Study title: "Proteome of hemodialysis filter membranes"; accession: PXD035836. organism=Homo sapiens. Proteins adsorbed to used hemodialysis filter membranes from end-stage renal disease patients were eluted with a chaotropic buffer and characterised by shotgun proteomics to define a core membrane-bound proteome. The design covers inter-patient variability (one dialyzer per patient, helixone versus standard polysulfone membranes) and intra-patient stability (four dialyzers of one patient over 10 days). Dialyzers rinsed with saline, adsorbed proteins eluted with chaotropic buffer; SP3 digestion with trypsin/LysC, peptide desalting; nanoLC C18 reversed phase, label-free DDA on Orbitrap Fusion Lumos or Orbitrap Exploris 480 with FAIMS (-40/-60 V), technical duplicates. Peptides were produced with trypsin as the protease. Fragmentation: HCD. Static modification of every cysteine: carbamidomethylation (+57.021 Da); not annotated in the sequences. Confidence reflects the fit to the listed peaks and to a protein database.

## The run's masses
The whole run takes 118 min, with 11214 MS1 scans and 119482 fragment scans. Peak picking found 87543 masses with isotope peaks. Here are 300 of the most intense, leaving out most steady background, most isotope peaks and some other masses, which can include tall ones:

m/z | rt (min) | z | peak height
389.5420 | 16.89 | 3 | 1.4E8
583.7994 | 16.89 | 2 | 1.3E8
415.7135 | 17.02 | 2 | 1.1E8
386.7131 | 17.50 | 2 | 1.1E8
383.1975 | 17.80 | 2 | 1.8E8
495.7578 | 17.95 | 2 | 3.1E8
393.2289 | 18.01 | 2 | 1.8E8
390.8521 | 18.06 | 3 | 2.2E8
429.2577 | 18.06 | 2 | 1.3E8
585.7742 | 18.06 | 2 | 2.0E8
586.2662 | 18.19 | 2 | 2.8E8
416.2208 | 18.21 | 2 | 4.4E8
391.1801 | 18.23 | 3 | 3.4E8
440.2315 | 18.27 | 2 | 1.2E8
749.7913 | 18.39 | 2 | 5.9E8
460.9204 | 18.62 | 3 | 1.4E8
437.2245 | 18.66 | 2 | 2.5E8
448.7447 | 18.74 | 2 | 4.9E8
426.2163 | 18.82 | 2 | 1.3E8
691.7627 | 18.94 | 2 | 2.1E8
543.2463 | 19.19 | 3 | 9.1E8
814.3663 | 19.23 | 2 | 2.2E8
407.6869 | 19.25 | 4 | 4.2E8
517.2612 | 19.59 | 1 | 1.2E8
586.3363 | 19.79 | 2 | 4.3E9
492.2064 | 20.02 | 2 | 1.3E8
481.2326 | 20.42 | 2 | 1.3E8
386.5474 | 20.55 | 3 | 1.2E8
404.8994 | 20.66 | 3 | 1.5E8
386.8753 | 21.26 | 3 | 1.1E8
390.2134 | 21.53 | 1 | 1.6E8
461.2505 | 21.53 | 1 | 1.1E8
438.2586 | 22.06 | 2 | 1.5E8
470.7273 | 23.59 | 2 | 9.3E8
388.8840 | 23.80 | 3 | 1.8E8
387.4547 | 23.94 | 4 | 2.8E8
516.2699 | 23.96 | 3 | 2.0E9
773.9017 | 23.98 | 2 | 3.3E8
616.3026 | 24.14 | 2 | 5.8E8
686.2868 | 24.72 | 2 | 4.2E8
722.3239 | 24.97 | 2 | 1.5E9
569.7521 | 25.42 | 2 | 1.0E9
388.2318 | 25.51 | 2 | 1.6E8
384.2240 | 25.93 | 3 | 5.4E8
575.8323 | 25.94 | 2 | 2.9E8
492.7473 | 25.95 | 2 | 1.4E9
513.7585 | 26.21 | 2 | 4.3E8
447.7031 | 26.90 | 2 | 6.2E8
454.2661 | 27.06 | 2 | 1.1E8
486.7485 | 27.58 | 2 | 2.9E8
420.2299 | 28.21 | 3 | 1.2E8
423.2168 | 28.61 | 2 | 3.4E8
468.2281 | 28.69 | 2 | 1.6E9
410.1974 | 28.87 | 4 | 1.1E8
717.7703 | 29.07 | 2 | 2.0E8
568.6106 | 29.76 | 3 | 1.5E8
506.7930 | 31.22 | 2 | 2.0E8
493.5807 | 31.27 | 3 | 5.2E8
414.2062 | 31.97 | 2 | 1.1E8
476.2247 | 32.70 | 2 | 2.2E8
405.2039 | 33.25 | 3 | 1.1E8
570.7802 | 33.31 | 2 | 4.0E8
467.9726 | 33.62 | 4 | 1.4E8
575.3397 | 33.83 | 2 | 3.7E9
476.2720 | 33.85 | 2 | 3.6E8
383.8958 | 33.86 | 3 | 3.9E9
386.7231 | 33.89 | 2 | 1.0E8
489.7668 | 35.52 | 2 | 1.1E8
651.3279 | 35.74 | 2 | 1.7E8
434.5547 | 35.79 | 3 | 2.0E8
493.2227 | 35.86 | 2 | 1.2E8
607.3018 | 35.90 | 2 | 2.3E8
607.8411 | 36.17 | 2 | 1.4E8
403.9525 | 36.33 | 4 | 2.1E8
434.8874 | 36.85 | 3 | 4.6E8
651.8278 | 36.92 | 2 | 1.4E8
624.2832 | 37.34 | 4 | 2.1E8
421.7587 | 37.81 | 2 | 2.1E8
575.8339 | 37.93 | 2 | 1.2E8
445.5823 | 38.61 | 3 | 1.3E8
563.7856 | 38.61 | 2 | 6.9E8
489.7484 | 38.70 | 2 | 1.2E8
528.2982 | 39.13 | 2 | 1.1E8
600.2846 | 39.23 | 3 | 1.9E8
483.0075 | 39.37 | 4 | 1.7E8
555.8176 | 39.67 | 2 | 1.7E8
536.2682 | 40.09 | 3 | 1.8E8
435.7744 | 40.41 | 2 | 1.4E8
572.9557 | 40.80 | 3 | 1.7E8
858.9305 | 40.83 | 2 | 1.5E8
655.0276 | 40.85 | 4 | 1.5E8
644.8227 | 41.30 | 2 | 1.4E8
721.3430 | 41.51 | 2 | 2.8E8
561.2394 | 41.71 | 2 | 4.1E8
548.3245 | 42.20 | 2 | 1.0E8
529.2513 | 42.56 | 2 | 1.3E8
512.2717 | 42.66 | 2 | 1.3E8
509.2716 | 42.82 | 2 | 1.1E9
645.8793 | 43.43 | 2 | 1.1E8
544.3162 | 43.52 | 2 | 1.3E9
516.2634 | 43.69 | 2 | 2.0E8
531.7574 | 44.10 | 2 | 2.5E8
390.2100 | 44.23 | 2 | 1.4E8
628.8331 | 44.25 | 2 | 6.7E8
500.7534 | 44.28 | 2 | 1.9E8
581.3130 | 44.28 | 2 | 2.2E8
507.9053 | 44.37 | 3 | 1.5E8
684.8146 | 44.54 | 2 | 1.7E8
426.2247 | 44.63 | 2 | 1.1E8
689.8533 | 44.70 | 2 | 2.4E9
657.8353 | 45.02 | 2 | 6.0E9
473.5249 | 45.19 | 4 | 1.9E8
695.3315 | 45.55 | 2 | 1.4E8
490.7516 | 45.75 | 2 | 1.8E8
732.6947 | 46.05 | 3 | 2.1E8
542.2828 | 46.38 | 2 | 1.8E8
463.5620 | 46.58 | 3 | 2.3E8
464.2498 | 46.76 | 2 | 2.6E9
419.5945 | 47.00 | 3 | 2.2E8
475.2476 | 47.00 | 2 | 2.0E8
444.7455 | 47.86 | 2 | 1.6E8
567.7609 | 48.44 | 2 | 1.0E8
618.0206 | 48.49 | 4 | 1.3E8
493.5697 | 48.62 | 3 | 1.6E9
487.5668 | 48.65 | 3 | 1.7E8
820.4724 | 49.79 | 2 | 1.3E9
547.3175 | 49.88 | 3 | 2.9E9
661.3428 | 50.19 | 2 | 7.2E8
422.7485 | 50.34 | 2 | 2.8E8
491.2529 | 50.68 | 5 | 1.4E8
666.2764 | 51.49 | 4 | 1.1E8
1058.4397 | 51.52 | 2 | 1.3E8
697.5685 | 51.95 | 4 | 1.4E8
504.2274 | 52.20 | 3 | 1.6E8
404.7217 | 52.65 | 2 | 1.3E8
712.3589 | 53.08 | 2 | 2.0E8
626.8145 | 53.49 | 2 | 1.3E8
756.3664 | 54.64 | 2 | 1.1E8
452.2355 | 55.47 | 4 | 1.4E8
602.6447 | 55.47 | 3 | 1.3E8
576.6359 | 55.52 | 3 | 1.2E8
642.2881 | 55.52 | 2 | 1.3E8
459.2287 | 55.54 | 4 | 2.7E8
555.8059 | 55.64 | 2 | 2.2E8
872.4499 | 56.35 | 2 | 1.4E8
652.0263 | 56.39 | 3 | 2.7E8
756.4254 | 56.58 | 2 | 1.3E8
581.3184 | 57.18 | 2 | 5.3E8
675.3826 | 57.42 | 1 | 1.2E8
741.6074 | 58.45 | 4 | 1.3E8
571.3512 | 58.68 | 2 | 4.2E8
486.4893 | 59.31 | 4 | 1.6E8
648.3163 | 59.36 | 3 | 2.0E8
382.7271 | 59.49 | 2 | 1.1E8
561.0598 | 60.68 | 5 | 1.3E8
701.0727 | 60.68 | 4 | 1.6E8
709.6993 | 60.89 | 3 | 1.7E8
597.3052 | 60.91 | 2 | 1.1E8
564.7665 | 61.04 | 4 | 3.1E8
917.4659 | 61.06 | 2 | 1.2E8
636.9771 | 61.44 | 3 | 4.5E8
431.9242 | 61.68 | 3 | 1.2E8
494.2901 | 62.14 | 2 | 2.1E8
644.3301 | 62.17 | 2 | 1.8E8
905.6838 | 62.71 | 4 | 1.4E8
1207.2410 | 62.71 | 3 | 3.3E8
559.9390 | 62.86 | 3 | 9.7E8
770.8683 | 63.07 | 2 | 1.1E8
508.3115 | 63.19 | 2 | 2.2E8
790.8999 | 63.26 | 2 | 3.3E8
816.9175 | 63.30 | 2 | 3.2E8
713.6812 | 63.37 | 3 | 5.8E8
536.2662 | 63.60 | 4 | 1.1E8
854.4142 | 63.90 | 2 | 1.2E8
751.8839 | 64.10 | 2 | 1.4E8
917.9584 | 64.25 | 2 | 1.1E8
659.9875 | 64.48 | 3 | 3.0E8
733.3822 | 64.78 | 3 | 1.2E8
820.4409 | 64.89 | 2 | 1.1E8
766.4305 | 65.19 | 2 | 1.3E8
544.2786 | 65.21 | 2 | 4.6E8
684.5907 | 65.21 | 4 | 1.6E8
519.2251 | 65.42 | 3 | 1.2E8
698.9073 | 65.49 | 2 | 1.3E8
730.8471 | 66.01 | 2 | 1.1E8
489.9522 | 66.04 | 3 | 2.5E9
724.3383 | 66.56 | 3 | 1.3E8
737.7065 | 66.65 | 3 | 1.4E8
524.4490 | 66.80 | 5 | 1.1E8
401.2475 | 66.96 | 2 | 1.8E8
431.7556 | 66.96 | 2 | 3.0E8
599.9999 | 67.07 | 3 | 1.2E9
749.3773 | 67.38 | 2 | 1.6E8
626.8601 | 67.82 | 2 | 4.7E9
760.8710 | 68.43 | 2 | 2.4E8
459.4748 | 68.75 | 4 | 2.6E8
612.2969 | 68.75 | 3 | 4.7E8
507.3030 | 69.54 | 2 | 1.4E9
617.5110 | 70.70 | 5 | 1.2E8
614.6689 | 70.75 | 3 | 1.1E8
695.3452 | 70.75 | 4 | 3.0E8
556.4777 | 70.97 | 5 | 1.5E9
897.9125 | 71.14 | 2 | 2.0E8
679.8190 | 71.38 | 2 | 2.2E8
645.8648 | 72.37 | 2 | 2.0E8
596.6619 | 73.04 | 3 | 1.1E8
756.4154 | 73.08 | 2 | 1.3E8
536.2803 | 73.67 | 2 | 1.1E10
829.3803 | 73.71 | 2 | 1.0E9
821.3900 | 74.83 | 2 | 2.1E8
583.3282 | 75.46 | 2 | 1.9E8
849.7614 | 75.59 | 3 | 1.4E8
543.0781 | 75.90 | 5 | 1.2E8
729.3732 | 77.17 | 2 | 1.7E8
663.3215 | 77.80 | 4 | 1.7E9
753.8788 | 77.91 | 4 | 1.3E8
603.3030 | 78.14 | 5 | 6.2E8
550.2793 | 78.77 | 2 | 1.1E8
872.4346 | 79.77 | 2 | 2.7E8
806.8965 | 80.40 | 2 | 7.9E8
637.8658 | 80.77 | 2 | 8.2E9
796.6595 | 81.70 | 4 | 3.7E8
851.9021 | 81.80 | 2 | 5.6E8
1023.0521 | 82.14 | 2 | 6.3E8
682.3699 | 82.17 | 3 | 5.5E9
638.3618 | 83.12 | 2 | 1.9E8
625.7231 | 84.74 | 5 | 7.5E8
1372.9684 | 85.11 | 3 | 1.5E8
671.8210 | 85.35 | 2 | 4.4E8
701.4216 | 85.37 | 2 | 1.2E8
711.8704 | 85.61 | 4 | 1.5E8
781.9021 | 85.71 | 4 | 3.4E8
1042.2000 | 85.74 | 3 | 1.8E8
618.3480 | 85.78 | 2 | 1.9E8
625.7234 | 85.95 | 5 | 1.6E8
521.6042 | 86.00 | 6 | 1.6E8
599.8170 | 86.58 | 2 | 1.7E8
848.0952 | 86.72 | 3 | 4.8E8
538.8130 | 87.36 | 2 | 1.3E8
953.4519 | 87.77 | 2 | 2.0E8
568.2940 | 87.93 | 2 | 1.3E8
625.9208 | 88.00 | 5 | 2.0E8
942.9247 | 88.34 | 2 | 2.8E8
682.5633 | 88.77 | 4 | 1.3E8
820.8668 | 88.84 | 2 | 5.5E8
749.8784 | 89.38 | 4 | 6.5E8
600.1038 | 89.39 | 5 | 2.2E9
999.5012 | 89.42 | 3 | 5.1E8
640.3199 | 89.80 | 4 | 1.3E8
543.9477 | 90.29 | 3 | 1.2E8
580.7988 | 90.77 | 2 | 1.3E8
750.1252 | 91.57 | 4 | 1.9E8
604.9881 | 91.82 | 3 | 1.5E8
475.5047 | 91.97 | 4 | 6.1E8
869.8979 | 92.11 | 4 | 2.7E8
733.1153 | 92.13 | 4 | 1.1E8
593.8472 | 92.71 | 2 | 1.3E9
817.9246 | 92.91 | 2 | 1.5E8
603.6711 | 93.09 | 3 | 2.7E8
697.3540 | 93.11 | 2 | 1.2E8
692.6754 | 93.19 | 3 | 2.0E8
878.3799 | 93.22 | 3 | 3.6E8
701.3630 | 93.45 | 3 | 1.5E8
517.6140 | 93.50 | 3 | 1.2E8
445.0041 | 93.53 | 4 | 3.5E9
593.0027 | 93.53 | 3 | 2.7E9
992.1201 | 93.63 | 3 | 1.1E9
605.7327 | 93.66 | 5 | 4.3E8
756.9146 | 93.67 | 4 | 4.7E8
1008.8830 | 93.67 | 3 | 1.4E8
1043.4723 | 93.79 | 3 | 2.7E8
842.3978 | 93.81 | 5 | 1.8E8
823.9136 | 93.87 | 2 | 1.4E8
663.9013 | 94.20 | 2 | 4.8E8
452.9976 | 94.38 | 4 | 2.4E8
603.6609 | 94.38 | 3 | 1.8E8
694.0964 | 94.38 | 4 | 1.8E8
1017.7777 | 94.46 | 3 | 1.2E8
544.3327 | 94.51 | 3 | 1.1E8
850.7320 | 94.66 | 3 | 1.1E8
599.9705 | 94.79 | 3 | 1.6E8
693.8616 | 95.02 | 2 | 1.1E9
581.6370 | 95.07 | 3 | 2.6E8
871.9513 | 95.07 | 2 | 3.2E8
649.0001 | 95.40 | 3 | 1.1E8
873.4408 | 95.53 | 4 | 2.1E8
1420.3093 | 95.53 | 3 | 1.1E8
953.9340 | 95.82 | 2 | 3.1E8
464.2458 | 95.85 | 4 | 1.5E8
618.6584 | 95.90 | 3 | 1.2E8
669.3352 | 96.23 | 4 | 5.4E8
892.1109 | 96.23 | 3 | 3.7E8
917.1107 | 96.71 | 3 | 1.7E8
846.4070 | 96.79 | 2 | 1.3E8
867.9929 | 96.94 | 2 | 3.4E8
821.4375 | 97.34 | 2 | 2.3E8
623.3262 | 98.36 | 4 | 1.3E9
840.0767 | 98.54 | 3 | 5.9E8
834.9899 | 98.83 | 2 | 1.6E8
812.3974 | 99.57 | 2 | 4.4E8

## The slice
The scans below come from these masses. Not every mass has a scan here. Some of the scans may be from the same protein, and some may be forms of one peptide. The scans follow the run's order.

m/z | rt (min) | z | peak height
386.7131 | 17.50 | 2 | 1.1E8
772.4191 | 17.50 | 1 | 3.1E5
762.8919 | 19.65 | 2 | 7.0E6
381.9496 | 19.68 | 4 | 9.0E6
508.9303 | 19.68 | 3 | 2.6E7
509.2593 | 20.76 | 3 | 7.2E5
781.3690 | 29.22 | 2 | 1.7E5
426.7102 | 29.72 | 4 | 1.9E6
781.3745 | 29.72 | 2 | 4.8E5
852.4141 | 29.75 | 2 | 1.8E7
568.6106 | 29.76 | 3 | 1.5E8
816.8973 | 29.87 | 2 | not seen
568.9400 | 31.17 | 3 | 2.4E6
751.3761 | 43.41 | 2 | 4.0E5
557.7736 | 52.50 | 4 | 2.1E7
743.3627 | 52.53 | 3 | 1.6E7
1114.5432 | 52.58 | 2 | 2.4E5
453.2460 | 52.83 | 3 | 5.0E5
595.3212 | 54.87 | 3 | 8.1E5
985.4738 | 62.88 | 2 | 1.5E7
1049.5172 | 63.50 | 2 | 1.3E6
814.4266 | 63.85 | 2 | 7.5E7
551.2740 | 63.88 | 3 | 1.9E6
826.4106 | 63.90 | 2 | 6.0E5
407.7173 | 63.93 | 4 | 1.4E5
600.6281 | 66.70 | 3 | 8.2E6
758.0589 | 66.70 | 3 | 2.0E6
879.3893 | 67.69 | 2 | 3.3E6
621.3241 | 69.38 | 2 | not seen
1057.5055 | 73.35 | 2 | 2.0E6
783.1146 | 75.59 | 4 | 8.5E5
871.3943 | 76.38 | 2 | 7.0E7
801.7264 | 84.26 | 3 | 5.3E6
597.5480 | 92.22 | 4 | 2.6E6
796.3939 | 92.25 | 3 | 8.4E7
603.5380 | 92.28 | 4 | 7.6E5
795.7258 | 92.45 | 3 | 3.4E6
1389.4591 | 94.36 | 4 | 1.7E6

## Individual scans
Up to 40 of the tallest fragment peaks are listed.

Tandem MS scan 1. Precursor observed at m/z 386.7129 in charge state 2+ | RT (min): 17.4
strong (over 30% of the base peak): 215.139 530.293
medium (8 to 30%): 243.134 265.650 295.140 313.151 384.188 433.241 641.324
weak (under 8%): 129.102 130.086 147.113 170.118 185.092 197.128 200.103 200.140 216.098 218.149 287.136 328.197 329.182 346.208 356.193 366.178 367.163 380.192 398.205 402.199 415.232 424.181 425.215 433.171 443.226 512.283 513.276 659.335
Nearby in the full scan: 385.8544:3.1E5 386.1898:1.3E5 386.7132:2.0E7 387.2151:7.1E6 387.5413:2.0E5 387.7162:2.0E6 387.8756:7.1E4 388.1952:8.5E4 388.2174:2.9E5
Assignment: IEPSQAK
Estimated probability: 99%
Other contenders: nothing close
Protein: Mannan-binding lectin serine protease 1 (MASP1, P48740)
Ion assignments: y1-H2O 129.10, y1-NH3 130.09, y1 147.11, int. PS 185.09, int. QA 200.10, y2-H2O 200.14, a2 215.14, int. SQ 216.10, y2 218.15, b2 243.13, y5^2 265.65, int. SQA 287.14, int. PSQ-H2O 295.14, int. PSQ 313.15, y3-H2O 328.20, y3-NH3 329.18, y3 346.21, int. PSQA 384.19, y4-H2O 415.23, y4 433.24, y5-H2O 512.28, y5 530.29, y6-H2O 641.32, y6 659.34

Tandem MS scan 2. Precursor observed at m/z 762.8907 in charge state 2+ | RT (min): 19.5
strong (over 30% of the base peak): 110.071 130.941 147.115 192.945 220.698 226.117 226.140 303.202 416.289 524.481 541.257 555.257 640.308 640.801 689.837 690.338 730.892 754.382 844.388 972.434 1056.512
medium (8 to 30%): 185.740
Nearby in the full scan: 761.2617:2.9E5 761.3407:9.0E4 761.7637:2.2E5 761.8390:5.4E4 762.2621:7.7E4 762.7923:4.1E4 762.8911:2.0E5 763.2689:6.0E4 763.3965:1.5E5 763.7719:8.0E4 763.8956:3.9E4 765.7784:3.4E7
Assignment: LRSDENEQHLGVK
Estimated probability: 99%
Other contenders: nothing close
Protein: Mannan-binding lectin serine protease 1 (MASP1, P48740)
Ion assignments: H immonium 110.07, y1 147.12, y3 303.20, y4 416.29, b9^2 555.26, b11^2 640.31, b12^2 689.84, b12^2+i 690.34, precursor-NH3^2 754.38, b7 844.39, b8 972.43

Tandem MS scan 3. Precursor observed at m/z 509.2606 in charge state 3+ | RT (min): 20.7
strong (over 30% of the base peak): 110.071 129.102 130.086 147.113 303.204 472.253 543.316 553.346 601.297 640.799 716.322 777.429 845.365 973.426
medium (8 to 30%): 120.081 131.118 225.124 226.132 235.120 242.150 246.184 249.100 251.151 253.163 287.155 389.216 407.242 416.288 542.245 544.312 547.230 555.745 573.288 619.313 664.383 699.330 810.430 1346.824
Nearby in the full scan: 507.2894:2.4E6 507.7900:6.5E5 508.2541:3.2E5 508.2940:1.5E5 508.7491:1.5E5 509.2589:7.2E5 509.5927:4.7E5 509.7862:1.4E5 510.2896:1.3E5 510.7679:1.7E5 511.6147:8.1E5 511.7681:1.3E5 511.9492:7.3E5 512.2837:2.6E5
Against scan 2, this peptide measures about 0.99 Da heavier. Shared peaks include that scan's y1, y3 and y4. Moved by the same mass, divided by the ion's charge: that scan's b7 to 845.37, b8 to 973.43, b9^2 to 555.75, b11^2 to 640.80.
Assignment: LRSDEN[+0.9840]EQHLGVK
Estimated probability: 99%
Other contenders: nothing close
Protein: Mannan-binding lectin serine protease 1 (MASP1, P48740)
Ion assignments: H immonium 110.07, y1-H2O 129.10, y1-NH3 130.09, y1 147.11, y2 246.18, int. HL 251.15, b2-NH3 253.16, y3 303.20, int. HLGV 407.24, y4 416.29, b4 472.25, b9-NH3^2 547.23, y5 553.35, b9^2 555.75, b5 601.30, b11^2 640.80, y6-NH3 664.38, b6 716.32, b7 845.37, b8 973.43

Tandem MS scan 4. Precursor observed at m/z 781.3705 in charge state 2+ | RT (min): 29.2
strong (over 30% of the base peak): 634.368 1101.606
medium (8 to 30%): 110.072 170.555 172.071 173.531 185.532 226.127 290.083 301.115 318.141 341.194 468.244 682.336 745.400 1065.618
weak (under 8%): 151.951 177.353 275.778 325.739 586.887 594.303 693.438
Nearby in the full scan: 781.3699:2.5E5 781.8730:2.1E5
Assignment: GNECPELQPPVHGK
Estimated probability: 90%
Other contenders: nothing close
Protein: Mannan-binding lectin serine protease 1 (MASP1, P48740)
Ion assignments: H immonium 110.07, b2 172.07, int. EC 290.08, b3 301.12, y3 341.19, int. PELQ 468.24, y6 634.37, y7-NH3 745.40, y10 1101.61

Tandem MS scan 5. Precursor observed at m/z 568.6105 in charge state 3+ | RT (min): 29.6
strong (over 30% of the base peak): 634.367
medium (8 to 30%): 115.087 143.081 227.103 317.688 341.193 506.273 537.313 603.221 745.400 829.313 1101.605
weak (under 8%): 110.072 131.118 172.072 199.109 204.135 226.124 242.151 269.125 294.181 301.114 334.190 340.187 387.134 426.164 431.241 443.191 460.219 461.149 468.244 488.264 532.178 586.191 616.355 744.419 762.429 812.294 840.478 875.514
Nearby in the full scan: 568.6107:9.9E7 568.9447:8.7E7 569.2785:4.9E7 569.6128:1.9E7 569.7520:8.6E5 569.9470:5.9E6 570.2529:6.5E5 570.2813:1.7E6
Relative to scan 4, the neutral mass is about 142.08 Da heavier. Recurring here: scan 4's y3, y6 and y10. Shifted by that mass: scan 4's b3 to 443.19 (b5 here).
Assignment: AAGNECPELQPPVHGK
Estimated probability: 99%
Other contenders: nothing close
Protein: Mannan-binding lectin serine protease 1 (MASP1, P48740)
Ion assignments: H immonium 110.07, a2 115.09, b2 143.08, int. GN 172.07, int. PE-CO 199.11, y2 204.14, int. PE 227.10, int. LQ 242.15, int. PPV 294.18, int. GNE 301.11, y6^2 317.69, int. PVH 334.19, int. PEL 340.19, y3 341.19, int. ECP 387.13, b5-NH3 426.16, int. PPVH 431.24, b5 443.19, int. GNEC 461.15, int. PELQ 468.24, int. PPVHG 488.26, y5 537.31, b6-NH3 586.19, b6 603.22, y6 634.37, y7-NH3 745.40, y7 762.43, b8-NH3 812.29, b8 829.31, y8 875.51, y10 1101.61

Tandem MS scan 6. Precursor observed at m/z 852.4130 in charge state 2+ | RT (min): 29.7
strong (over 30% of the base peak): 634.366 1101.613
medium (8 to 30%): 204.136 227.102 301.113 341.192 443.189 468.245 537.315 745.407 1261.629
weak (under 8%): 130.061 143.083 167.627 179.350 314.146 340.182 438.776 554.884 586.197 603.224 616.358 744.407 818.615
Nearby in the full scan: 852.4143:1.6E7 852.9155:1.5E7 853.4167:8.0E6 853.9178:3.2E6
Same neutral mass as scan 5, in a different charge state and at about the same time. The peaks in common include scan 5's b2, b5, b6, y2, y3, y5, y6 and y10.
Assignment: AAGNECPELQPPVHGK
Estimated probability: 99%
Other contenders: nothing close
Protein: Mannan-binding lectin serine protease 1 (MASP1, P48740)
Ion assignments: b2 143.08, y2 204.14, int. PE 227.10, int. GNE 301.11, b4 314.15, y3 341.19, b5 443.19, int. PELQ 468.25, y5 537.32, b6-NH3 586.20, b6 603.22, y6 634.37, y7-NH3 745.41, y10 1101.61, y11 1261.63

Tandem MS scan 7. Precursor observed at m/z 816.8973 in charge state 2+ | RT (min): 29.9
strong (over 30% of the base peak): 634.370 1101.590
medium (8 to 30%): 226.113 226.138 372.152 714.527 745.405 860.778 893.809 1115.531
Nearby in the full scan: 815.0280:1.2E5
Relative to scan 5, this peptide measures about 71.03 Da lighter. Shared peaks include scan 5's y6 and y10. Moved by the same mass: scan 5's b5 to 372.15 (b4 here).
Assignment: AGNECPELQPPVHGK
Estimated probability: 60%
Other contenders: other, probability 40%
Protein: Mannan-binding lectin serine protease 1 (MASP1, P48740), if the peptide is right
Ion assignments: b4 372.15, y6 634.37, y7-NH3 745.41, y10 1101.59

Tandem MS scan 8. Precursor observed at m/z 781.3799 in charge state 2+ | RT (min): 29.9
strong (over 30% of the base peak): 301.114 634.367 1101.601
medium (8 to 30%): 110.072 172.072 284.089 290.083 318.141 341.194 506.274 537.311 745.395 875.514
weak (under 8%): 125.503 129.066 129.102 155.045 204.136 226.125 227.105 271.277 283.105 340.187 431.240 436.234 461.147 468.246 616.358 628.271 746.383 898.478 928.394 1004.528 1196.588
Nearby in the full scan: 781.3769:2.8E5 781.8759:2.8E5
Same precursor as scan 4. Shared peaks include that scan's b2, b3, y3, y6 and y10.
Assignment: GNECPELQPPVHGK
Estimated probability: 99%
Other contenders: nothing close
Protein: Mannan-binding lectin serine protease 1 (MASP1, P48740)
Ion assignments: H immonium 110.07, y1-H2O 129.10, b2-NH3 155.05, b2 172.07, y2 204.14, int. PE 227.11, b3-H2O 283.11, b3-NH3 284.09, int. EC 290.08, b3 301.11, int. PEL 340.19, y3 341.19, int. PPVH 431.24, b4 461.15, int. PELQ 468.25, y5 537.31, y6 634.37, y7-NH3 745.40, y8 875.51, b8 928.39, y10 1101.60

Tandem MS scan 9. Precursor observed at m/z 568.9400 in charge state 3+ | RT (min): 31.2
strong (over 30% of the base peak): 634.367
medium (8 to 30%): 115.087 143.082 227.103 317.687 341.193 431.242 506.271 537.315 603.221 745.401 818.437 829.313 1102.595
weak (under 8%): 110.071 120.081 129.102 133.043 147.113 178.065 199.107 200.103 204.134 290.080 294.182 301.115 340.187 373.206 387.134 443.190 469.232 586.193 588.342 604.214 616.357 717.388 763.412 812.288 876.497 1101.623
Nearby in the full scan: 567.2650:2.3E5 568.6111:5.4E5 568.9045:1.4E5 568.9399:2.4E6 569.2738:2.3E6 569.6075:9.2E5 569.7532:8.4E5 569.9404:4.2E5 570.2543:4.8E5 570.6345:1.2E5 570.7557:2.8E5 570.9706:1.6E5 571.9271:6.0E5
Against scan 6, this peptide measures about 0.99 Da heavier. Recurring here: scan 6's b2, b5, b6, y2, y3, y5 and y6. Moved by the same mass: scan 6's y10 to 1102.60.
Assignment: AAGNECPELQ[+0.9840]PPVHGK
Estimated probability: 99%
Other contenders: nothing close
Protein: Mannan-binding lectin serine protease 1 (MASP1, P48740)
Ion assignments: H immonium 110.07, a2 115.09, y1-H2O 129.10, C(cam) immonium 133.04, b2 143.08, y1 147.11, int. PE-CO 199.11, b3 200.10, y2 204.13, int. PE 227.10, int. EC 290.08, int. PPV 294.18, int. GNE 301.12, y6^2 317.69, int. PEL 340.19, y3 341.19, int. ECP 387.13, int. PPVH 431.24, b5 443.19, int. PELQ[+0.9840] 469.23, y5 537.32, b6-NH3 586.19, b6 603.22, y6 634.37, y7 763.41, b8-NH3 812.29, b8 829.31, y8 876.50, y10 1102.60

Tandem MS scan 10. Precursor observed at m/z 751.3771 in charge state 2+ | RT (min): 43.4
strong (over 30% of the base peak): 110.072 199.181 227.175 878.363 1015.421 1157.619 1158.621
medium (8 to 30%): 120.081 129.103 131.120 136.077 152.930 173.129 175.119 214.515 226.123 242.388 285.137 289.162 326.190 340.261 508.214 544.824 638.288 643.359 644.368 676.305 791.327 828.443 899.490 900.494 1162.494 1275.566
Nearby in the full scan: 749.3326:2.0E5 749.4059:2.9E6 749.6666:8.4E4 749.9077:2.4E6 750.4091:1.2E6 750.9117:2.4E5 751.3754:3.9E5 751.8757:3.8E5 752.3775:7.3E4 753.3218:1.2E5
Assignment: LILFHSDNSGENR
Estimated probability: 99%
Other contenders: nothing close
Protein: Mannan-binding lectin serine protease 1 (MASP1, P48740)
Ion assignments: H immonium 110.07, F immonium 120.08, y1 175.12, a2 199.18, b2 227.18, int. FH 285.14, y2 289.16, b3 340.26, y9^2 508.21, y11^2 638.29, y6 676.31, y7 791.33, y8 878.36, y9 1015.42, y10 1162.49, y11 1275.57

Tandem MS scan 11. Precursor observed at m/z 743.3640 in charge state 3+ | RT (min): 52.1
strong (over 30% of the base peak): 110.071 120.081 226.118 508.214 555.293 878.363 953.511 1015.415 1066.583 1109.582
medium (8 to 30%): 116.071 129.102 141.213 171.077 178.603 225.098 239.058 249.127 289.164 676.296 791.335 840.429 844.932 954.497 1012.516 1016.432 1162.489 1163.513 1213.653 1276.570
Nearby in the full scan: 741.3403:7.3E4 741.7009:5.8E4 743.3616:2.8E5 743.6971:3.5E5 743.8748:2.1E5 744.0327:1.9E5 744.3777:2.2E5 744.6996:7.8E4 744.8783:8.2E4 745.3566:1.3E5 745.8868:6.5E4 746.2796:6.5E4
Compared with scan 10, the neutral mass is about 726.33 Da heavier. Recurring here: scan 10's y2, y6, y7, y8, y9, y9^2 and y10. Shifted by that mass: scan 10's b2 to 953.51 (b9 here), b3 to 1066.58 (b10 here).
Assignment: STQSHSVLILFHSDNSGENR
Estimated probability: 90%
Other contenders: nothing close
Protein: Mannan-binding lectin serine protease 1 (MASP1, P48740)
Ion assignments: H immonium 110.07, F immonium 120.08, b2-H2O 171.08, int. SH 225.10, y2 289.16, y9^2 508.21, y6 676.30, y7 791.34, b8 840.43, y8 878.36, b9 953.51, y9 1015.42, b10 1066.58, y10 1162.49, b11 1213.65

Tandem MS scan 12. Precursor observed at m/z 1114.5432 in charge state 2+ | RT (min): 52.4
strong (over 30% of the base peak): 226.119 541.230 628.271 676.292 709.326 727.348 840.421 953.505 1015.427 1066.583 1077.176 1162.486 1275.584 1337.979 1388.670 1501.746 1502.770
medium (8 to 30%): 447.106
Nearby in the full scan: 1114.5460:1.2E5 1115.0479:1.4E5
Same neutral mass as scan 11, at another charge and at about the same time. The peaks in common include that scan's b8, b9, b10, y6, y9 and y10.
Assignment: STQSHSVLILFHSDNSGENR
Estimated probability: 90%
Other contenders: nothing close
Protein: Mannan-binding lectin serine protease 1 (MASP1, P48740)
Ion assignments: b5 541.23, b6 628.27, y6 676.29, b7-H2O 709.33, b7 727.35, b8 840.42, b9 953.51, y9 1015.43, b10 1066.58, y10 1162.49, y11 1275.58, y12 1388.67, y13 1501.75

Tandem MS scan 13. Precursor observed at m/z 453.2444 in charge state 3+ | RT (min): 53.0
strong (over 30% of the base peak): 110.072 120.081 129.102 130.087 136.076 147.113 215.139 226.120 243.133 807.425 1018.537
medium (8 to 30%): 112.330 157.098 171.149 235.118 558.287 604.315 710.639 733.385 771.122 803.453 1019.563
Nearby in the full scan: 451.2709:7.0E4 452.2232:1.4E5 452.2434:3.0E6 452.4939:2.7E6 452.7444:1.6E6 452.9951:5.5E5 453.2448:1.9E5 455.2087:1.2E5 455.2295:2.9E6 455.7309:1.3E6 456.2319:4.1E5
Compared with scan 1, the neutral mass is about 585.30 Da heavier. Shared peaks include that scan's b2 and y1. Moved by the same mass: that scan's y2 to 803.45 (y6 here), y4 to 1018.54 (y8 here).
Assignment: IEPSQAKYFFK
Estimated probability: 95%
Other contenders: nothing close
Protein: Mannan-binding lectin serine protease 1 (MASP1, P48740)
Ion assignments: F immonium 120.08, y1-H2O 129.10, y1-NH3 130.09, Y immonium 136.08, y1 147.11, a2 215.14, b2 243.13, y4 604.32, y6 803.45, y8 1018.54

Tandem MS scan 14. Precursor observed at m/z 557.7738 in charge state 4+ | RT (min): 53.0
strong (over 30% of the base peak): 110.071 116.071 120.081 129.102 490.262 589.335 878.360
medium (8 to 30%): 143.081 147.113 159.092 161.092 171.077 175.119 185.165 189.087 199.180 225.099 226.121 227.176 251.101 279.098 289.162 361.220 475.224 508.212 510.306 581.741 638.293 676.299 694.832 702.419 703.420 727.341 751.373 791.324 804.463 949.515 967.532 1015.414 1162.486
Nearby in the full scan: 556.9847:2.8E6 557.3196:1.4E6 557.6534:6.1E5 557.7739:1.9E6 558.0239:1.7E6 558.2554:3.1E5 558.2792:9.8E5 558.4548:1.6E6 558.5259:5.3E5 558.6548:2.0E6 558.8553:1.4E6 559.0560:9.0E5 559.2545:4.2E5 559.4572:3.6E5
Same neutral mass as scan 11, in a different charge state. The peaks in common include scan 11's y2, y6, y7, y8, y9, y9^2 and y10.
Assignment: STQSHSVLILFHSDNSGENR
Estimated probability: 99%
Other contenders: nothing close
Protein: Mannan-binding lectin serine protease 1 (MASP1, P48740)
Ion assignments: H immonium 110.07, F immonium 120.08, a2 161.09, b2-H2O 171.08, y1 175.12, b2 189.09, int. LI-CO 199.18, int. SH 225.10, int. LI 227.18, y2 289.16, y4 475.22, y9^2 508.21, y10^2 581.74, y11^2 638.29, y6 676.30, y12^2 694.83, b7 727.34, y13^2 751.37, y7 791.32, y8 878.36, y9 1015.41, y10 1162.49

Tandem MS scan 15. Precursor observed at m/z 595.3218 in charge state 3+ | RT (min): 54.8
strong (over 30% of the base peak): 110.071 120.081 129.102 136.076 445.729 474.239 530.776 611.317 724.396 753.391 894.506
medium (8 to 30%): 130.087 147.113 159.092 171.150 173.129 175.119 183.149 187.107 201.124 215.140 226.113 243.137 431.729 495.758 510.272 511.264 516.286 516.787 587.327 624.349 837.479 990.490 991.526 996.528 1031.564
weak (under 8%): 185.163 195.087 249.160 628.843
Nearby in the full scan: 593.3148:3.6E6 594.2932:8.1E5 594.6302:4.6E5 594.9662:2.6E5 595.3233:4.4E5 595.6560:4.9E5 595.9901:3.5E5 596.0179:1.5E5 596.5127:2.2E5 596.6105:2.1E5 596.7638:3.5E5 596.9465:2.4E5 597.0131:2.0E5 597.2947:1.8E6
Assignment: RAPGELEHGLITFSTR
Estimated probability: 99%
Other contenders: nothing close
Protein: Mannan-binding lectin serine protease 1 (MASP1, P48740)
Ion assignments: H immonium 110.07, F immonium 120.08, y1 175.12, int. HG 195.09, int. IT 215.14, b8^2 445.73, b9^2 474.24, y4 510.27, b5 511.26, y9^2 516.29, y9^2+i 516.79, b10^2 530.78, b11^2 587.33, y5 611.32, b6 624.35, b12-H2O^2 628.84, y6 724.40, b7 753.39, y7 837.48, y8 894.51, y9 1031.56

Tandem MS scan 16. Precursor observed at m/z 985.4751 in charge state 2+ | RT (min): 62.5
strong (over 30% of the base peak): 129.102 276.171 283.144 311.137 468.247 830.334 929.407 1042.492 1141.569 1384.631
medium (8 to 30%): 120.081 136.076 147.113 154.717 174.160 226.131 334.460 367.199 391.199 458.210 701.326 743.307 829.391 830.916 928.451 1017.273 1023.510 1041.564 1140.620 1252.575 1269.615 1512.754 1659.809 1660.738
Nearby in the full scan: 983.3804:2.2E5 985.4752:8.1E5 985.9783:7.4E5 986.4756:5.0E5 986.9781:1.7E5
Assignment: YFFKDQVLVSCDTGYK
Estimated probability: 99%
Other contenders: nothing close
Protein: Mannan-binding lectin serine protease 1 (MASP1, P48740)
Ion assignments: F immonium 120.08, y1-H2O 129.10, Y immonium 136.08, y1 147.11, int. FK 276.17, a2 283.14, b2 311.14, y3 367.20, int. FKD 391.20, b3 458.21, y4 468.25, b5 701.33, y6 743.31, b6 829.39, y7 830.33, b7 928.45, y8 929.41, y9 1042.49, b9 1140.62, y10 1141.57, y11-NH3 1252.58, y11 1269.62, y12 1384.63, y13 1512.75, y14 1659.81

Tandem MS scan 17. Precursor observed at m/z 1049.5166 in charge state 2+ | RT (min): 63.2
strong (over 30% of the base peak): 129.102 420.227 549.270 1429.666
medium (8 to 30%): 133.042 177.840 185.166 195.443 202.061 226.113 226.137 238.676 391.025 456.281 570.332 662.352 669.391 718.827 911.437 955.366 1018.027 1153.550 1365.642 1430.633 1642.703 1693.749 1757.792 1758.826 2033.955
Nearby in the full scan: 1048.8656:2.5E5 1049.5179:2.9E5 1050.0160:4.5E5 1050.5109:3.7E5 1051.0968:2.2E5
Assignment: VLKDNVEM[+15.9949]DTFQIECLK
Estimated probability: 99%
Other contenders: nothing close
Protein: Mannan-binding lectin serine protease 1 (MASP1, P48740)
Ion assignments: y1-H2O 129.10, C(cam) immonium 133.04, a2 185.17, y3 420.23, b4 456.28, y4 549.27, b5 570.33, y5 662.35, b6 669.39, y9 1153.55, y11-CH4SO 1365.64, y14 1757.79

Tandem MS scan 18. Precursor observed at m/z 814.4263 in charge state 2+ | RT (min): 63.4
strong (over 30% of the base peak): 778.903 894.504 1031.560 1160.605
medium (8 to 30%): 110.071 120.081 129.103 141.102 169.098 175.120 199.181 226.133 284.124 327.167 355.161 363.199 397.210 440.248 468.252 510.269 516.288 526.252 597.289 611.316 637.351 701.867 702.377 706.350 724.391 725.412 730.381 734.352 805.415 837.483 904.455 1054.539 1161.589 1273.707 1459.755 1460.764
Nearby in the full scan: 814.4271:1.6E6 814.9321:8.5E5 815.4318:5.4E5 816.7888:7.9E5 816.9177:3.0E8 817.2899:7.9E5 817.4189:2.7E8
Against scan 15, this peptide measures about 156.11 Da lighter. Shared peaks include scan 15's y1, y4, y5, y6, y7, y8, y9 and y9^2. Shifted by that mass: scan 15's b5 to 355.16 (b4 here), b6 to 468.25 (b5 here), b7 to 597.29 (b6 here).
Assignment: APGELEHGLITFSTR
Estimated probability: 99%
Other contenders: nothing close
Protein: Mannan-binding lectin serine protease 1 (MASP1, P48740)
Ion assignments: H immonium 110.07, F immonium 120.08, a2 141.10, b2 169.10, y1 175.12, int. PGE 284.12, a4 327.17, b4 355.16, y3 363.20, int. PGEL 397.21, a5 440.25, b5 468.25, y4 510.27, y9^2 516.29, int. PGELE 526.25, b6 597.29, y5 611.32, y11^2 637.35, y12^2 701.87, a7 706.35, y6 724.39, y13^2 730.38, b7 734.35, y14^2 778.90, precursor-H2O^2 805.42, y7 837.48, y8 894.50, b9 904.46, y9 1031.56, y10 1160.61, y11 1273.71, y13 1459.76, y13+i 1460.76

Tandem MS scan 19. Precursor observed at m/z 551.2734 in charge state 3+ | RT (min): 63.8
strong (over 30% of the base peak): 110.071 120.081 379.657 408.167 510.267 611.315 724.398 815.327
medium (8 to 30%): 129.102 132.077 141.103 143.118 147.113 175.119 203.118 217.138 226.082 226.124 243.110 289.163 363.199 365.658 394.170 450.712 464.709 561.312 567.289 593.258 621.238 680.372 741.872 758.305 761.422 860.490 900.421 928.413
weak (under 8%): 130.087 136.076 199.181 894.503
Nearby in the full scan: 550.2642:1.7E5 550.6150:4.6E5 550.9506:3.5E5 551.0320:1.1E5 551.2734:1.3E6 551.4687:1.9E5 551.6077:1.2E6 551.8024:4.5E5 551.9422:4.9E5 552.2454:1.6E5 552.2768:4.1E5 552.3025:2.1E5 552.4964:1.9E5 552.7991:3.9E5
Against scan 18, this peptide measures about 23.96 Da heavier. Shared peaks include scan 18's y1, y3, y4, y5, y6 and y8. Moved by the same mass: that scan's b7 to 758.31, b9 to 928.41.
Assignment: APGELEHGLITFSTR, carrying an aluminium ion in place of three protons (+23.958 Da) at an undetermined site
Estimated probability: 90%
Other contenders: nothing close
Protein: Mannan-binding lectin serine protease 1 (MASP1, P48740)
Ion assignments: H immonium 110.07, F immonium 120.08, a2 141.10, y1 175.12, y3 363.20, b7^2 379.66, b8^2 408.17, b9^2 464.71, y4 510.27, y5 611.32, y6 724.40, b7 758.31, b8 815.33, y8 894.50, a9 900.42, b9 928.41

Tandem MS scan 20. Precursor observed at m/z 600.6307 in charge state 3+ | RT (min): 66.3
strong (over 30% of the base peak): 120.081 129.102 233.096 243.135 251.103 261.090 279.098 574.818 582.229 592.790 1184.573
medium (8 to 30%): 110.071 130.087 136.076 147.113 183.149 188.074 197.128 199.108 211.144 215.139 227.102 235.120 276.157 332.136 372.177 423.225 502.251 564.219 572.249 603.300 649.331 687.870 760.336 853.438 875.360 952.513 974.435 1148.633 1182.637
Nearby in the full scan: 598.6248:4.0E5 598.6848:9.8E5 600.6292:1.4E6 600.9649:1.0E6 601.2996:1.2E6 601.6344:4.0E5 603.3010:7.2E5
Assignment: MEIEIPIVDHSTCQK
Estimated probability: 99%
Other contenders: nothing close
Protein: Mannan-binding lectin serine protease 1 (MASP1, P48740)
Ion assignments: H immonium 110.07, y1-H2O 129.10, y1-NH3 130.09, y1 147.11, a2 233.10, b2 261.09, int. EIE 372.18, y10^2 592.79, y11^2 649.33, y6 760.34, y7 875.36, y8 974.44, y10 1184.57

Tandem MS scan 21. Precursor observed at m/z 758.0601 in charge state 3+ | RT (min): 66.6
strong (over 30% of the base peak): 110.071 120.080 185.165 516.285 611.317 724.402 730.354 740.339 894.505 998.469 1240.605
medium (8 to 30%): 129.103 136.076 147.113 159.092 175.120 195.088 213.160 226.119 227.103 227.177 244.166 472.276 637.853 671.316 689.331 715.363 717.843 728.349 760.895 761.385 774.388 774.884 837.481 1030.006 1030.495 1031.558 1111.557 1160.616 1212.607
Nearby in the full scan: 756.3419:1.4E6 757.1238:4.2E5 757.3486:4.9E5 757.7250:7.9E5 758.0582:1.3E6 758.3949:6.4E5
Assignment: IVDCRAPGELEHGLITFSTR via the M+1 peak
Estimated probability: 99%
Other contenders: nothing close
Protein: Mannan-binding lectin serine protease 1 (MASP1, P48740)
Ion assignments: H immonium 110.07, F immonium 120.08, y1 175.12, a2 185.17, int. HG 195.09, b2 213.16, int. APG 226.12, int. LI 227.18, y9^2 516.29, y5 611.32, b12^2 689.33, b6 715.36, b13^2 717.84, y6 724.40, b14^2 774.39, b14^2+i 774.88, y7 837.48, y8 894.51, b9 998.47, y18^2 1030.01, y9 1031.56, b10 1111.56, y10 1160.62, a11 1212.61, b11 1240.61

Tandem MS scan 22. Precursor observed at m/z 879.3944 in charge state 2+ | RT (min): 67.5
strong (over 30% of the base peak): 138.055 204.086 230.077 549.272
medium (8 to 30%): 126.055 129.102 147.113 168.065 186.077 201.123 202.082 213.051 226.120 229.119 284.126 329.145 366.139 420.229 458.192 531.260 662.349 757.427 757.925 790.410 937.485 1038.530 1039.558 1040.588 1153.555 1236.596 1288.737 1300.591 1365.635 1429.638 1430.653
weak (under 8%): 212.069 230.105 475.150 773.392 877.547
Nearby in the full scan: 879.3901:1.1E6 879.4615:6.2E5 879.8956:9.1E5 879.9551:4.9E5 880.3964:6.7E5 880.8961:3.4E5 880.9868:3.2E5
Against scan 17, this peptide measures about 340.24 Da lighter. The peaks in common include that scan's y3, y4, y5 and y9. Shifted by that mass: scan 17's b6 to 329.15 (b3 here).
Assignment: DNVEM[+15.9949]DTFQIECLK
Estimated probability: 99%
Other contenders: nothing close
Protein: Mannan-binding lectin serine protease 1 (MASP1, P48740)
Ion assignments: y1-H2O 129.10, y1 147.11, int. VE-CO 201.12, a2 202.08, b2-H2O 212.07, b2-NH3 213.05, int. VE 229.12, b2 230.08, b3 329.15, y3 420.23, b4 458.19, y4-H2O 531.26, y4 549.27, y5 662.35, y6-NH3 773.39, y6 790.41, y7 937.49, y8 1038.53, y9 1153.56, y10-CH4SO 1236.60, y10 1300.59, y11-CH4SO 1365.64, y11 1429.64, y11+i 1430.65

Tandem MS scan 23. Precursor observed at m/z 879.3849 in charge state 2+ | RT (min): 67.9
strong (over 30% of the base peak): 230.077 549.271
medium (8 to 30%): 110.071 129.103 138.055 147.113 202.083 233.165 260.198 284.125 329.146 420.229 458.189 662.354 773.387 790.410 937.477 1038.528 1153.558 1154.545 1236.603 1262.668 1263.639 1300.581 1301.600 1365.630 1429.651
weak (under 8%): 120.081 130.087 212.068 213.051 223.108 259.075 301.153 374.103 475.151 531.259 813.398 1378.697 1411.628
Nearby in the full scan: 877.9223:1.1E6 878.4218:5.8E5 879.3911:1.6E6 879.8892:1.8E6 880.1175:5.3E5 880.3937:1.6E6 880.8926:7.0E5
The same precursor as scan 22 and at about the same time. Recurring here: that scan's y4, y5, y6, y7, y8, y9, y10 and y11.
Assignment: DNVEM[+15.9949]DTFQIECLK
Estimated probability: 90%
Other contenders: nothing close
Protein: Mannan-binding lectin serine protease 1 (MASP1, P48740)
Ion assignments: F immonium 120.08, y1-H2O 129.10, y1-NH3 130.09, y1 147.11, a2 202.08, b2-H2O 212.07, b2-NH3 213.05, b2 230.08, y2 260.20, a3 301.15, b3 329.15, y3 420.23, b4 458.19, y4-H2O 531.26, y4 549.27, y5 662.35, y6-NH3 773.39, y6 790.41, y7 937.48, y8 1038.53, y9 1153.56, y10 1300.58, y11-CH4SO 1365.63, y11-H2O 1411.63, y11 1429.65

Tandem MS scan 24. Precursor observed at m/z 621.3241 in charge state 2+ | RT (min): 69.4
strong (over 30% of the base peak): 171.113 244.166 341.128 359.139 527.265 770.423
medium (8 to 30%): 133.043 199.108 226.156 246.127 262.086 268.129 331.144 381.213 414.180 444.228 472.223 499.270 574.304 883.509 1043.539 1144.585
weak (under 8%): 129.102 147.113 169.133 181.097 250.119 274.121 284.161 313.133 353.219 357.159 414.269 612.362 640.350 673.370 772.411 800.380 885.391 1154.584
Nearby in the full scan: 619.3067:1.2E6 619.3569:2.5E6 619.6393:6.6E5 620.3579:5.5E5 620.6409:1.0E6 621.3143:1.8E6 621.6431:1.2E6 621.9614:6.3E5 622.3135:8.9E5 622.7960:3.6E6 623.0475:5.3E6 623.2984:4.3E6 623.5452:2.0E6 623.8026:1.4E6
Assignment: PTCLPVCGLPK
Estimated probability: 99%
Other contenders: nothing close
Protein: Mannan-binding lectin serine protease 1 (MASP1, P48740)
Ion assignments: y1-H2O 129.10, C(cam) immonium 133.04, y1 147.11, a2 171.11, b2-H2O 181.10, b2 199.11, y2-H2O 226.16, y2 244.17, int. CL-CO 246.13, int. TC 262.09, int. CL 274.12, a3 331.14, b3-H2O 341.13, int. PVC 357.16, b3 359.14, int. PVCG 414.18, y4 414.27, a4 444.23, b4 472.22, int. PVCGL 527.27, y5 574.30, y6 673.37, y7 770.42, y8 883.51, b8 885.39, y9 1043.54, y10 1144.59

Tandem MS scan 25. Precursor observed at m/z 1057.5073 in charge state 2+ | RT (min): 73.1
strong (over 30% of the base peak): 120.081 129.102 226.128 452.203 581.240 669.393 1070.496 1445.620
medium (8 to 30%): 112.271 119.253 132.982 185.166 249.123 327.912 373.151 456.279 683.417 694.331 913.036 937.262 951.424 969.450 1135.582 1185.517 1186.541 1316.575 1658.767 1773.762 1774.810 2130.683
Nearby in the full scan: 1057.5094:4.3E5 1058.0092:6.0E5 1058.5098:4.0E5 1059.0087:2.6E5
Assignment: none found

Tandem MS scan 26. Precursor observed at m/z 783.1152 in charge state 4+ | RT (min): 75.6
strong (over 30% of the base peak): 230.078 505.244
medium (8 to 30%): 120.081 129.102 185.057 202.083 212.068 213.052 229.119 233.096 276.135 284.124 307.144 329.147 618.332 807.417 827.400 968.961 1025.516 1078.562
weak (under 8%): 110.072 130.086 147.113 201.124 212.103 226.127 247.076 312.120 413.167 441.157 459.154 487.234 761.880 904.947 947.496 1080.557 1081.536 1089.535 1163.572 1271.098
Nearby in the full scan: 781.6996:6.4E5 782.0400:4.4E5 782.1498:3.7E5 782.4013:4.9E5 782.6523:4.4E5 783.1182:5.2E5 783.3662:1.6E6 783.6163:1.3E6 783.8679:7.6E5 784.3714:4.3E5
Compared with scan 22, the neutral mass is about 1371.66 Da heavier. Recurring here: scan 22's b2, b3 and y1.
Assignment: DNVEMDTFQIECLKDGTWSNKIPTCK
Estimated probability: 90%
Other contenders: nothing close
Protein: Mannan-binding lectin serine protease 1 (MASP1, P48740)
Ion assignments: F immonium 120.08, y1-H2O 129.10, y1-NH3 130.09, y1 147.11, int. VE-CO 201.12, a2 202.08, b2-H2O 212.07, b2-NH3 213.05, int. VE 229.12, b2 230.08, int. MD 247.08, int. FQ 276.14, y2 307.14, b3-NH3 312.12, b3 329.15, b4-NH3 441.16, y4-H2O 487.23, y4 505.24, y5 618.33, y8 947.50, y16^2 968.96, y17^2 1025.52, y18^2 1089.54, y21^2 1271.10

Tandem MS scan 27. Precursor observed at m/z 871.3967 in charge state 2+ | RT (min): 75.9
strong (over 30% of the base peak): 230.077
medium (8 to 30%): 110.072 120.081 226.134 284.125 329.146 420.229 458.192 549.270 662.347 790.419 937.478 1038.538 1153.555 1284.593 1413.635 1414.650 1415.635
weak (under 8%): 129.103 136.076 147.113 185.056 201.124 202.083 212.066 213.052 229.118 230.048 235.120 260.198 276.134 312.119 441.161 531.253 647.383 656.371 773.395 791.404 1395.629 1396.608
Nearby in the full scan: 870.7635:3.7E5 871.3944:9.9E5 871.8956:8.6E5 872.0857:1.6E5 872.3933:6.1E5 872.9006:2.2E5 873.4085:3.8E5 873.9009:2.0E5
Relative to scan 23, the neutral mass is about 15.98 Da lighter. Shared peaks include scan 23's y2, y3, y4, y5, y6, y7, y8 and y9. Moved by the same mass: that scan's y10 to 1284.59.
Assignment: DNVEMDTFQIECLK
Estimated probability: 99%
Other contenders: nothing close
Protein: Mannan-binding lectin serine protease 1 (MASP1, P48740)
Ion assignments: F immonium 120.08, y1-H2O 129.10, y1 147.11, int. VE-CO 201.12, a2 202.08, b2-H2O 212.07, b2-NH3 213.05, int. VE 229.12, b2 230.08, y2 260.20, int. FQ 276.13, b3-NH3 312.12, b3 329.15, y3 420.23, b4-NH3 441.16, b4 458.19, y4-H2O 531.25, y4 549.27, y5 662.35, y6-NH3 773.40, y6 790.42, y7 937.48, y8 1038.54, y9 1153.56, y10 1284.59, y11-H2O 1395.63, y11-NH3 1396.61, y11 1413.64, y11+i 1414.65

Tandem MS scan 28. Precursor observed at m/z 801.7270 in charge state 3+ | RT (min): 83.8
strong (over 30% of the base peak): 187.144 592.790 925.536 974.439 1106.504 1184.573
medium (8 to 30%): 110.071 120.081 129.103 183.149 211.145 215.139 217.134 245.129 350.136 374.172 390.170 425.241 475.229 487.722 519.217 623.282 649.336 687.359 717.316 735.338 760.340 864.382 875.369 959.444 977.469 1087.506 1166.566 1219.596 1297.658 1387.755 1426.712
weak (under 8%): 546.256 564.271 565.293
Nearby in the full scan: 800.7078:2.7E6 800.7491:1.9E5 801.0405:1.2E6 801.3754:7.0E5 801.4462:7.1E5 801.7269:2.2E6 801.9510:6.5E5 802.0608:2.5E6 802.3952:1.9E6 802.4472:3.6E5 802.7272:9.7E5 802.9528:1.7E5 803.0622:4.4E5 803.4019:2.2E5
Compared with scan 20, the neutral mass is about 603.29 Da heavier. The peaks in common include scan 20's y6, y7, y8, y10, y10^2 and y11^2. Moved by the same mass: that scan's b2 to 864.38 (b7 here).
Assignment: FPETLM[+15.9949]EIEIPIVDHSTCQK
Estimated probability: 95%
Other contenders: nothing close
Protein: Mannan-binding lectin serine protease 1 (MASP1, P48740)
Ion assignments: H immonium 110.07, F immonium 120.08, y1-H2O 129.10, int. IP-CO 183.15, int. TL-CO 187.14, int. IP 211.15, int. TL 215.14, a2 217.13, b2 245.13, b3 374.17, int. LM[+15.9949]E 390.17, int. PIVD 425.24, y8^2 487.72, y4-NH3 519.22, y10^2 592.79, y5 623.28, y11^2 649.34, int. PETLM[+15.9949]E 717.32, b6 735.34, y6 760.34, b7 864.38, y7 875.37, y8 974.44, b8 977.47, b9 1106.50, y10-H2O 1166.57, y10 1184.57, b10 1219.60, y11 1297.66, y12 1426.71

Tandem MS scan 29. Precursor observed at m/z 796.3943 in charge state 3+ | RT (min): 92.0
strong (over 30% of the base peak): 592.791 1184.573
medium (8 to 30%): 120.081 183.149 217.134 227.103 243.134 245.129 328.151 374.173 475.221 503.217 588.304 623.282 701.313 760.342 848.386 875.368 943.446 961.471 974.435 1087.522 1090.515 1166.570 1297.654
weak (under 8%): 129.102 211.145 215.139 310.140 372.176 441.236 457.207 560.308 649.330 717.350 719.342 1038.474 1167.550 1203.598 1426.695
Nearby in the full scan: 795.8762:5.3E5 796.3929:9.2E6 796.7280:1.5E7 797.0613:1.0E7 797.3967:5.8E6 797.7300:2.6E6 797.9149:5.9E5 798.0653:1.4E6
Compared with scan 28, this peptide measures about 16.00 Da lighter. Recurring here: scan 28's y6, y7, y8, y10, y10^2, y11, y11^2 and y12. Moved by the same mass: scan 28's b6 to 719.34, b7 to 848.39, b8 to 961.47, b9 to 1090.52, b10 to 1203.60.
Assignment: FPETLMEIEIPIVDHSTCQK
Estimated probability: 90%
Other contenders: PFETLMEIEIPIVDHSTCQK, probability 5%
Two adjacent residues could be the other way round.
Protein: Mannan-binding lectin serine protease 1 (MASP1, P48740)
Ion assignments under the best match: F immonium 120.08, y1-H2O 129.10, int. IP-CO 183.15, int. IP 211.15, int. TL 215.14, a2 217.13, int. PE 227.10, int. EI 243.13, b2 245.13, int. PET-H2O 310.14, int. PET 328.15, int. EIE 372.18, b3 374.17, int. PETL 441.24, b4-H2O 457.21, b4 475.22, int. MEIE 503.22, a5 560.31, b5 588.30, y10^2 592.79, y5 623.28, y11^2 649.33, int. PETLME 701.31, b6 719.34, y6 760.34, b7 848.39, y7 875.37, b8 961.47, y8 974.44, y9 1087.52, b9 1090.52, y10-H2O 1166.57, y10-NH3 1167.55, y10 1184.57, b10 1203.60, y11 1297.65, y12 1426.70

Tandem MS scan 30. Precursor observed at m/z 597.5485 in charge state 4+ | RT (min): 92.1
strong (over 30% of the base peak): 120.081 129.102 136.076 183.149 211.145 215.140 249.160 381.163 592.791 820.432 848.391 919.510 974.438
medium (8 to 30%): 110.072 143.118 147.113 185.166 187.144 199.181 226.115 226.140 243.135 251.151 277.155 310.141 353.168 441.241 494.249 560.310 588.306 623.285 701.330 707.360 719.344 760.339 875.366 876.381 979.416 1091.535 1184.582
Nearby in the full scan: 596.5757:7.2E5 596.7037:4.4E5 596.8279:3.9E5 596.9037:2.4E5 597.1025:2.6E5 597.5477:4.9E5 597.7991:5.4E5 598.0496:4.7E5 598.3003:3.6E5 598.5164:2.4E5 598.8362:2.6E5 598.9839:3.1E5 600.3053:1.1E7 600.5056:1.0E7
Same neutral mass as scan 29, in a different charge state and at about the same time. The peaks in common include that scan's b6, b7, y5, y6, y7, y8, y10 and y10^2.
Assignment: FPETLMEIEIPIVDHSTCQK
Estimated probability: 90%
Other contenders: nothing close
Protein: Mannan-binding lectin serine protease 1 (MASP1, P48740)
Ion assignments: H immonium 110.07, F immonium 120.08, y1-H2O 129.10, y1 147.11, a5 560.31, b5 588.31, y10^2 592.79, y5 623.29, b6-H2O 701.33, b6 719.34, y6 760.34, b7 848.39, y7 875.37, y8 974.44, y10 1184.58

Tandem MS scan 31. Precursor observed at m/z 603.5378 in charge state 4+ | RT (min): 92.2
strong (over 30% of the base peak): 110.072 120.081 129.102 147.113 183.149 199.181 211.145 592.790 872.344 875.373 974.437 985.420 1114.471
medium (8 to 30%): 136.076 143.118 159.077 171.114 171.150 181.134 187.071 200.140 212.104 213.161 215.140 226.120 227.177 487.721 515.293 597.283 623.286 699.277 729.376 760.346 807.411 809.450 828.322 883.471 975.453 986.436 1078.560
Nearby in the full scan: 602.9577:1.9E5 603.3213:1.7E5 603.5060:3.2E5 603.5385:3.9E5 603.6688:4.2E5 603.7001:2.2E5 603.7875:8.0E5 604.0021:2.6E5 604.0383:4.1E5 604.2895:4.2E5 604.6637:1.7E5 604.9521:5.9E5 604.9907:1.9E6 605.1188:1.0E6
Assignment: FPETLMEIEIPIVDHSTCQK with an aluminium ion in place of three protons (+23.958 Da) (unlocalised)
Estimated probability: 40%
Other contenders: other, probability 60%
Protein: Mannan-binding lectin serine protease 1 (MASP1, P48740), if the peptide is right
Ion assignments: H immonium 110.07, F immonium 120.08, y1-H2O 129.10, y1 147.11, int. IP-CO 183.15, int. IP 211.15, int. IV 213.16, int. TL 215.14, y8^2 487.72, y10^2 592.79, y5 623.29, y6 760.35, b7 872.34, y7 875.37, y8 974.44, b8 985.42, b9 1114.47

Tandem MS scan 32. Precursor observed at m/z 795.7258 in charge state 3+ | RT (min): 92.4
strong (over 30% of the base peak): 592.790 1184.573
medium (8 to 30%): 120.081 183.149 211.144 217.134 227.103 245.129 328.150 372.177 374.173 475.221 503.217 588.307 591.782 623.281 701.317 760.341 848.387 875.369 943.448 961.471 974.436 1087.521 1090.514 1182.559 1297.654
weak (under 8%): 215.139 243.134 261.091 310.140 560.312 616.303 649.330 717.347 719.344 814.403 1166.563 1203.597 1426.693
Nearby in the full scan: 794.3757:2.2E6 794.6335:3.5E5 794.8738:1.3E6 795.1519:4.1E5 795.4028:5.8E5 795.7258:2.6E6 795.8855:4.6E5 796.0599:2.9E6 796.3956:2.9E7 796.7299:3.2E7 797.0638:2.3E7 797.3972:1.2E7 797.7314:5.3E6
Assignment: no reliable match

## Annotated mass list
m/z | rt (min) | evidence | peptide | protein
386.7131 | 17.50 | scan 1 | IEPSQAK | MASP1
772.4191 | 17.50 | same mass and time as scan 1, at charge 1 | IEPSQAK | MASP1
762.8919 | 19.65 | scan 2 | LRSDENEQHLGVK | MASP1
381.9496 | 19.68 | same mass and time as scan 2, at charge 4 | LRSDENEQHLGVK | MASP1
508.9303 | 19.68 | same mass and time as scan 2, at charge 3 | LRSDENEQHLGVK | MASP1
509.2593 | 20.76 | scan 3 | LRSDEN[+0.9840]EQHLGVK | MASP1
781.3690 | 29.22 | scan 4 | GNECPELQPPVHGK | MASP1
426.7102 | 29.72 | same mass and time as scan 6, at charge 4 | AAGNECPELQPPVHGK | MASP1
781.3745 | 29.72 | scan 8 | GNECPELQPPVHGK | MASP1
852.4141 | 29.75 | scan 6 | AAGNECPELQPPVHGK | MASP1
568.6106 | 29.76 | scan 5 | AAGNECPELQPPVHGK | MASP1
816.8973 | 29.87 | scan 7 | AGNECPELQPPVHGK (uncertain) | MASP1, if the peptide is right
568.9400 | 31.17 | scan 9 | AAGNECPELQ[+0.9840]PPVHGK | MASP1
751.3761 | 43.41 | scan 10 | LILFHSDNSGENR | MASP1
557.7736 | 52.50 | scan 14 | STQSHSVLILFHSDNSGENR | MASP1
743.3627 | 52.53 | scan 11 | STQSHSVLILFHSDNSGENR | MASP1
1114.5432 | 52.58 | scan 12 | STQSHSVLILFHSDNSGENR | MASP1
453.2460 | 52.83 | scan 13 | IEPSQAKYFFK | MASP1
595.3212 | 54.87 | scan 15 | RAPGELEHGLITFSTR | MASP1
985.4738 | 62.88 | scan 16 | YFFKDQVLVSCDTGYK | MASP1
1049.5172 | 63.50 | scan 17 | VLKDNVEM[+15.9949]DTFQIECLK | MASP1
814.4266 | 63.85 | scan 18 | APGELEHGLITFSTR | MASP1
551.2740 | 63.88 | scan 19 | APGELEHGLITFSTR plus an aluminium ion in place of three protons (+23.958 Da), site not determined | MASP1
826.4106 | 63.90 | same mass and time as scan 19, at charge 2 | APGELEHGLITFSTR and an aluminium ion in place of three protons (+23.958 Da), position not fixed by the fragments | MASP1
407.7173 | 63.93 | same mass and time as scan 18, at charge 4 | APGELEHGLITFSTR | MASP1
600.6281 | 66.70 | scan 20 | MEIEIPIVDHSTCQK | MASP1
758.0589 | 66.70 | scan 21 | IVDCRAPGELEHGLITFSTR via the M+1 peak | MASP1
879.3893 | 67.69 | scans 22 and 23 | DNVEM[+15.9949]DTFQIECLK | MASP1
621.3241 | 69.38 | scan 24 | PTCLPVCGLPK | MASP1
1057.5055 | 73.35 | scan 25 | unlabelled | -
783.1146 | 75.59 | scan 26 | DNVEMDTFQIECLKDGTWSNKIPTCK | MASP1
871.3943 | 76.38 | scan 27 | DNVEMDTFQIECLK | MASP1
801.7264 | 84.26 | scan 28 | FPETLM[+15.9949]EIEIPIVDHSTCQK | MASP1
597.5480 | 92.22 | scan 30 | FPETLMEIEIPIVDHSTCQK | MASP1
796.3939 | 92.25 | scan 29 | FPETLMEIEIPIVDHSTCQK | MASP1
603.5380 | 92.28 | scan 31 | FPETLMEIEIPIVDHSTCQK with an aluminium ion in place of three protons (+23.958 Da) (unlocalised) (only a guess) | MASP1, if the peptide is right
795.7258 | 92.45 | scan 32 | unlabelled | -
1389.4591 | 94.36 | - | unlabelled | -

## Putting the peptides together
- Scans 1, 2, 3, 4, 5, 6, 8, 9, 10, 11, 12, 13, 14, 15, 16, 17, 18, 19, 20, 21, 22, 23, 24, 26, 27, 28, 29 and 30: 17 peptides of Mannan-binding lectin serine protease 1 (MASP1, P48740). These scans cover residues 269-288, 296-383, 430-440, 524-536 and 597-616 of its 699 residues. Scans 7 and 31 may belong here too.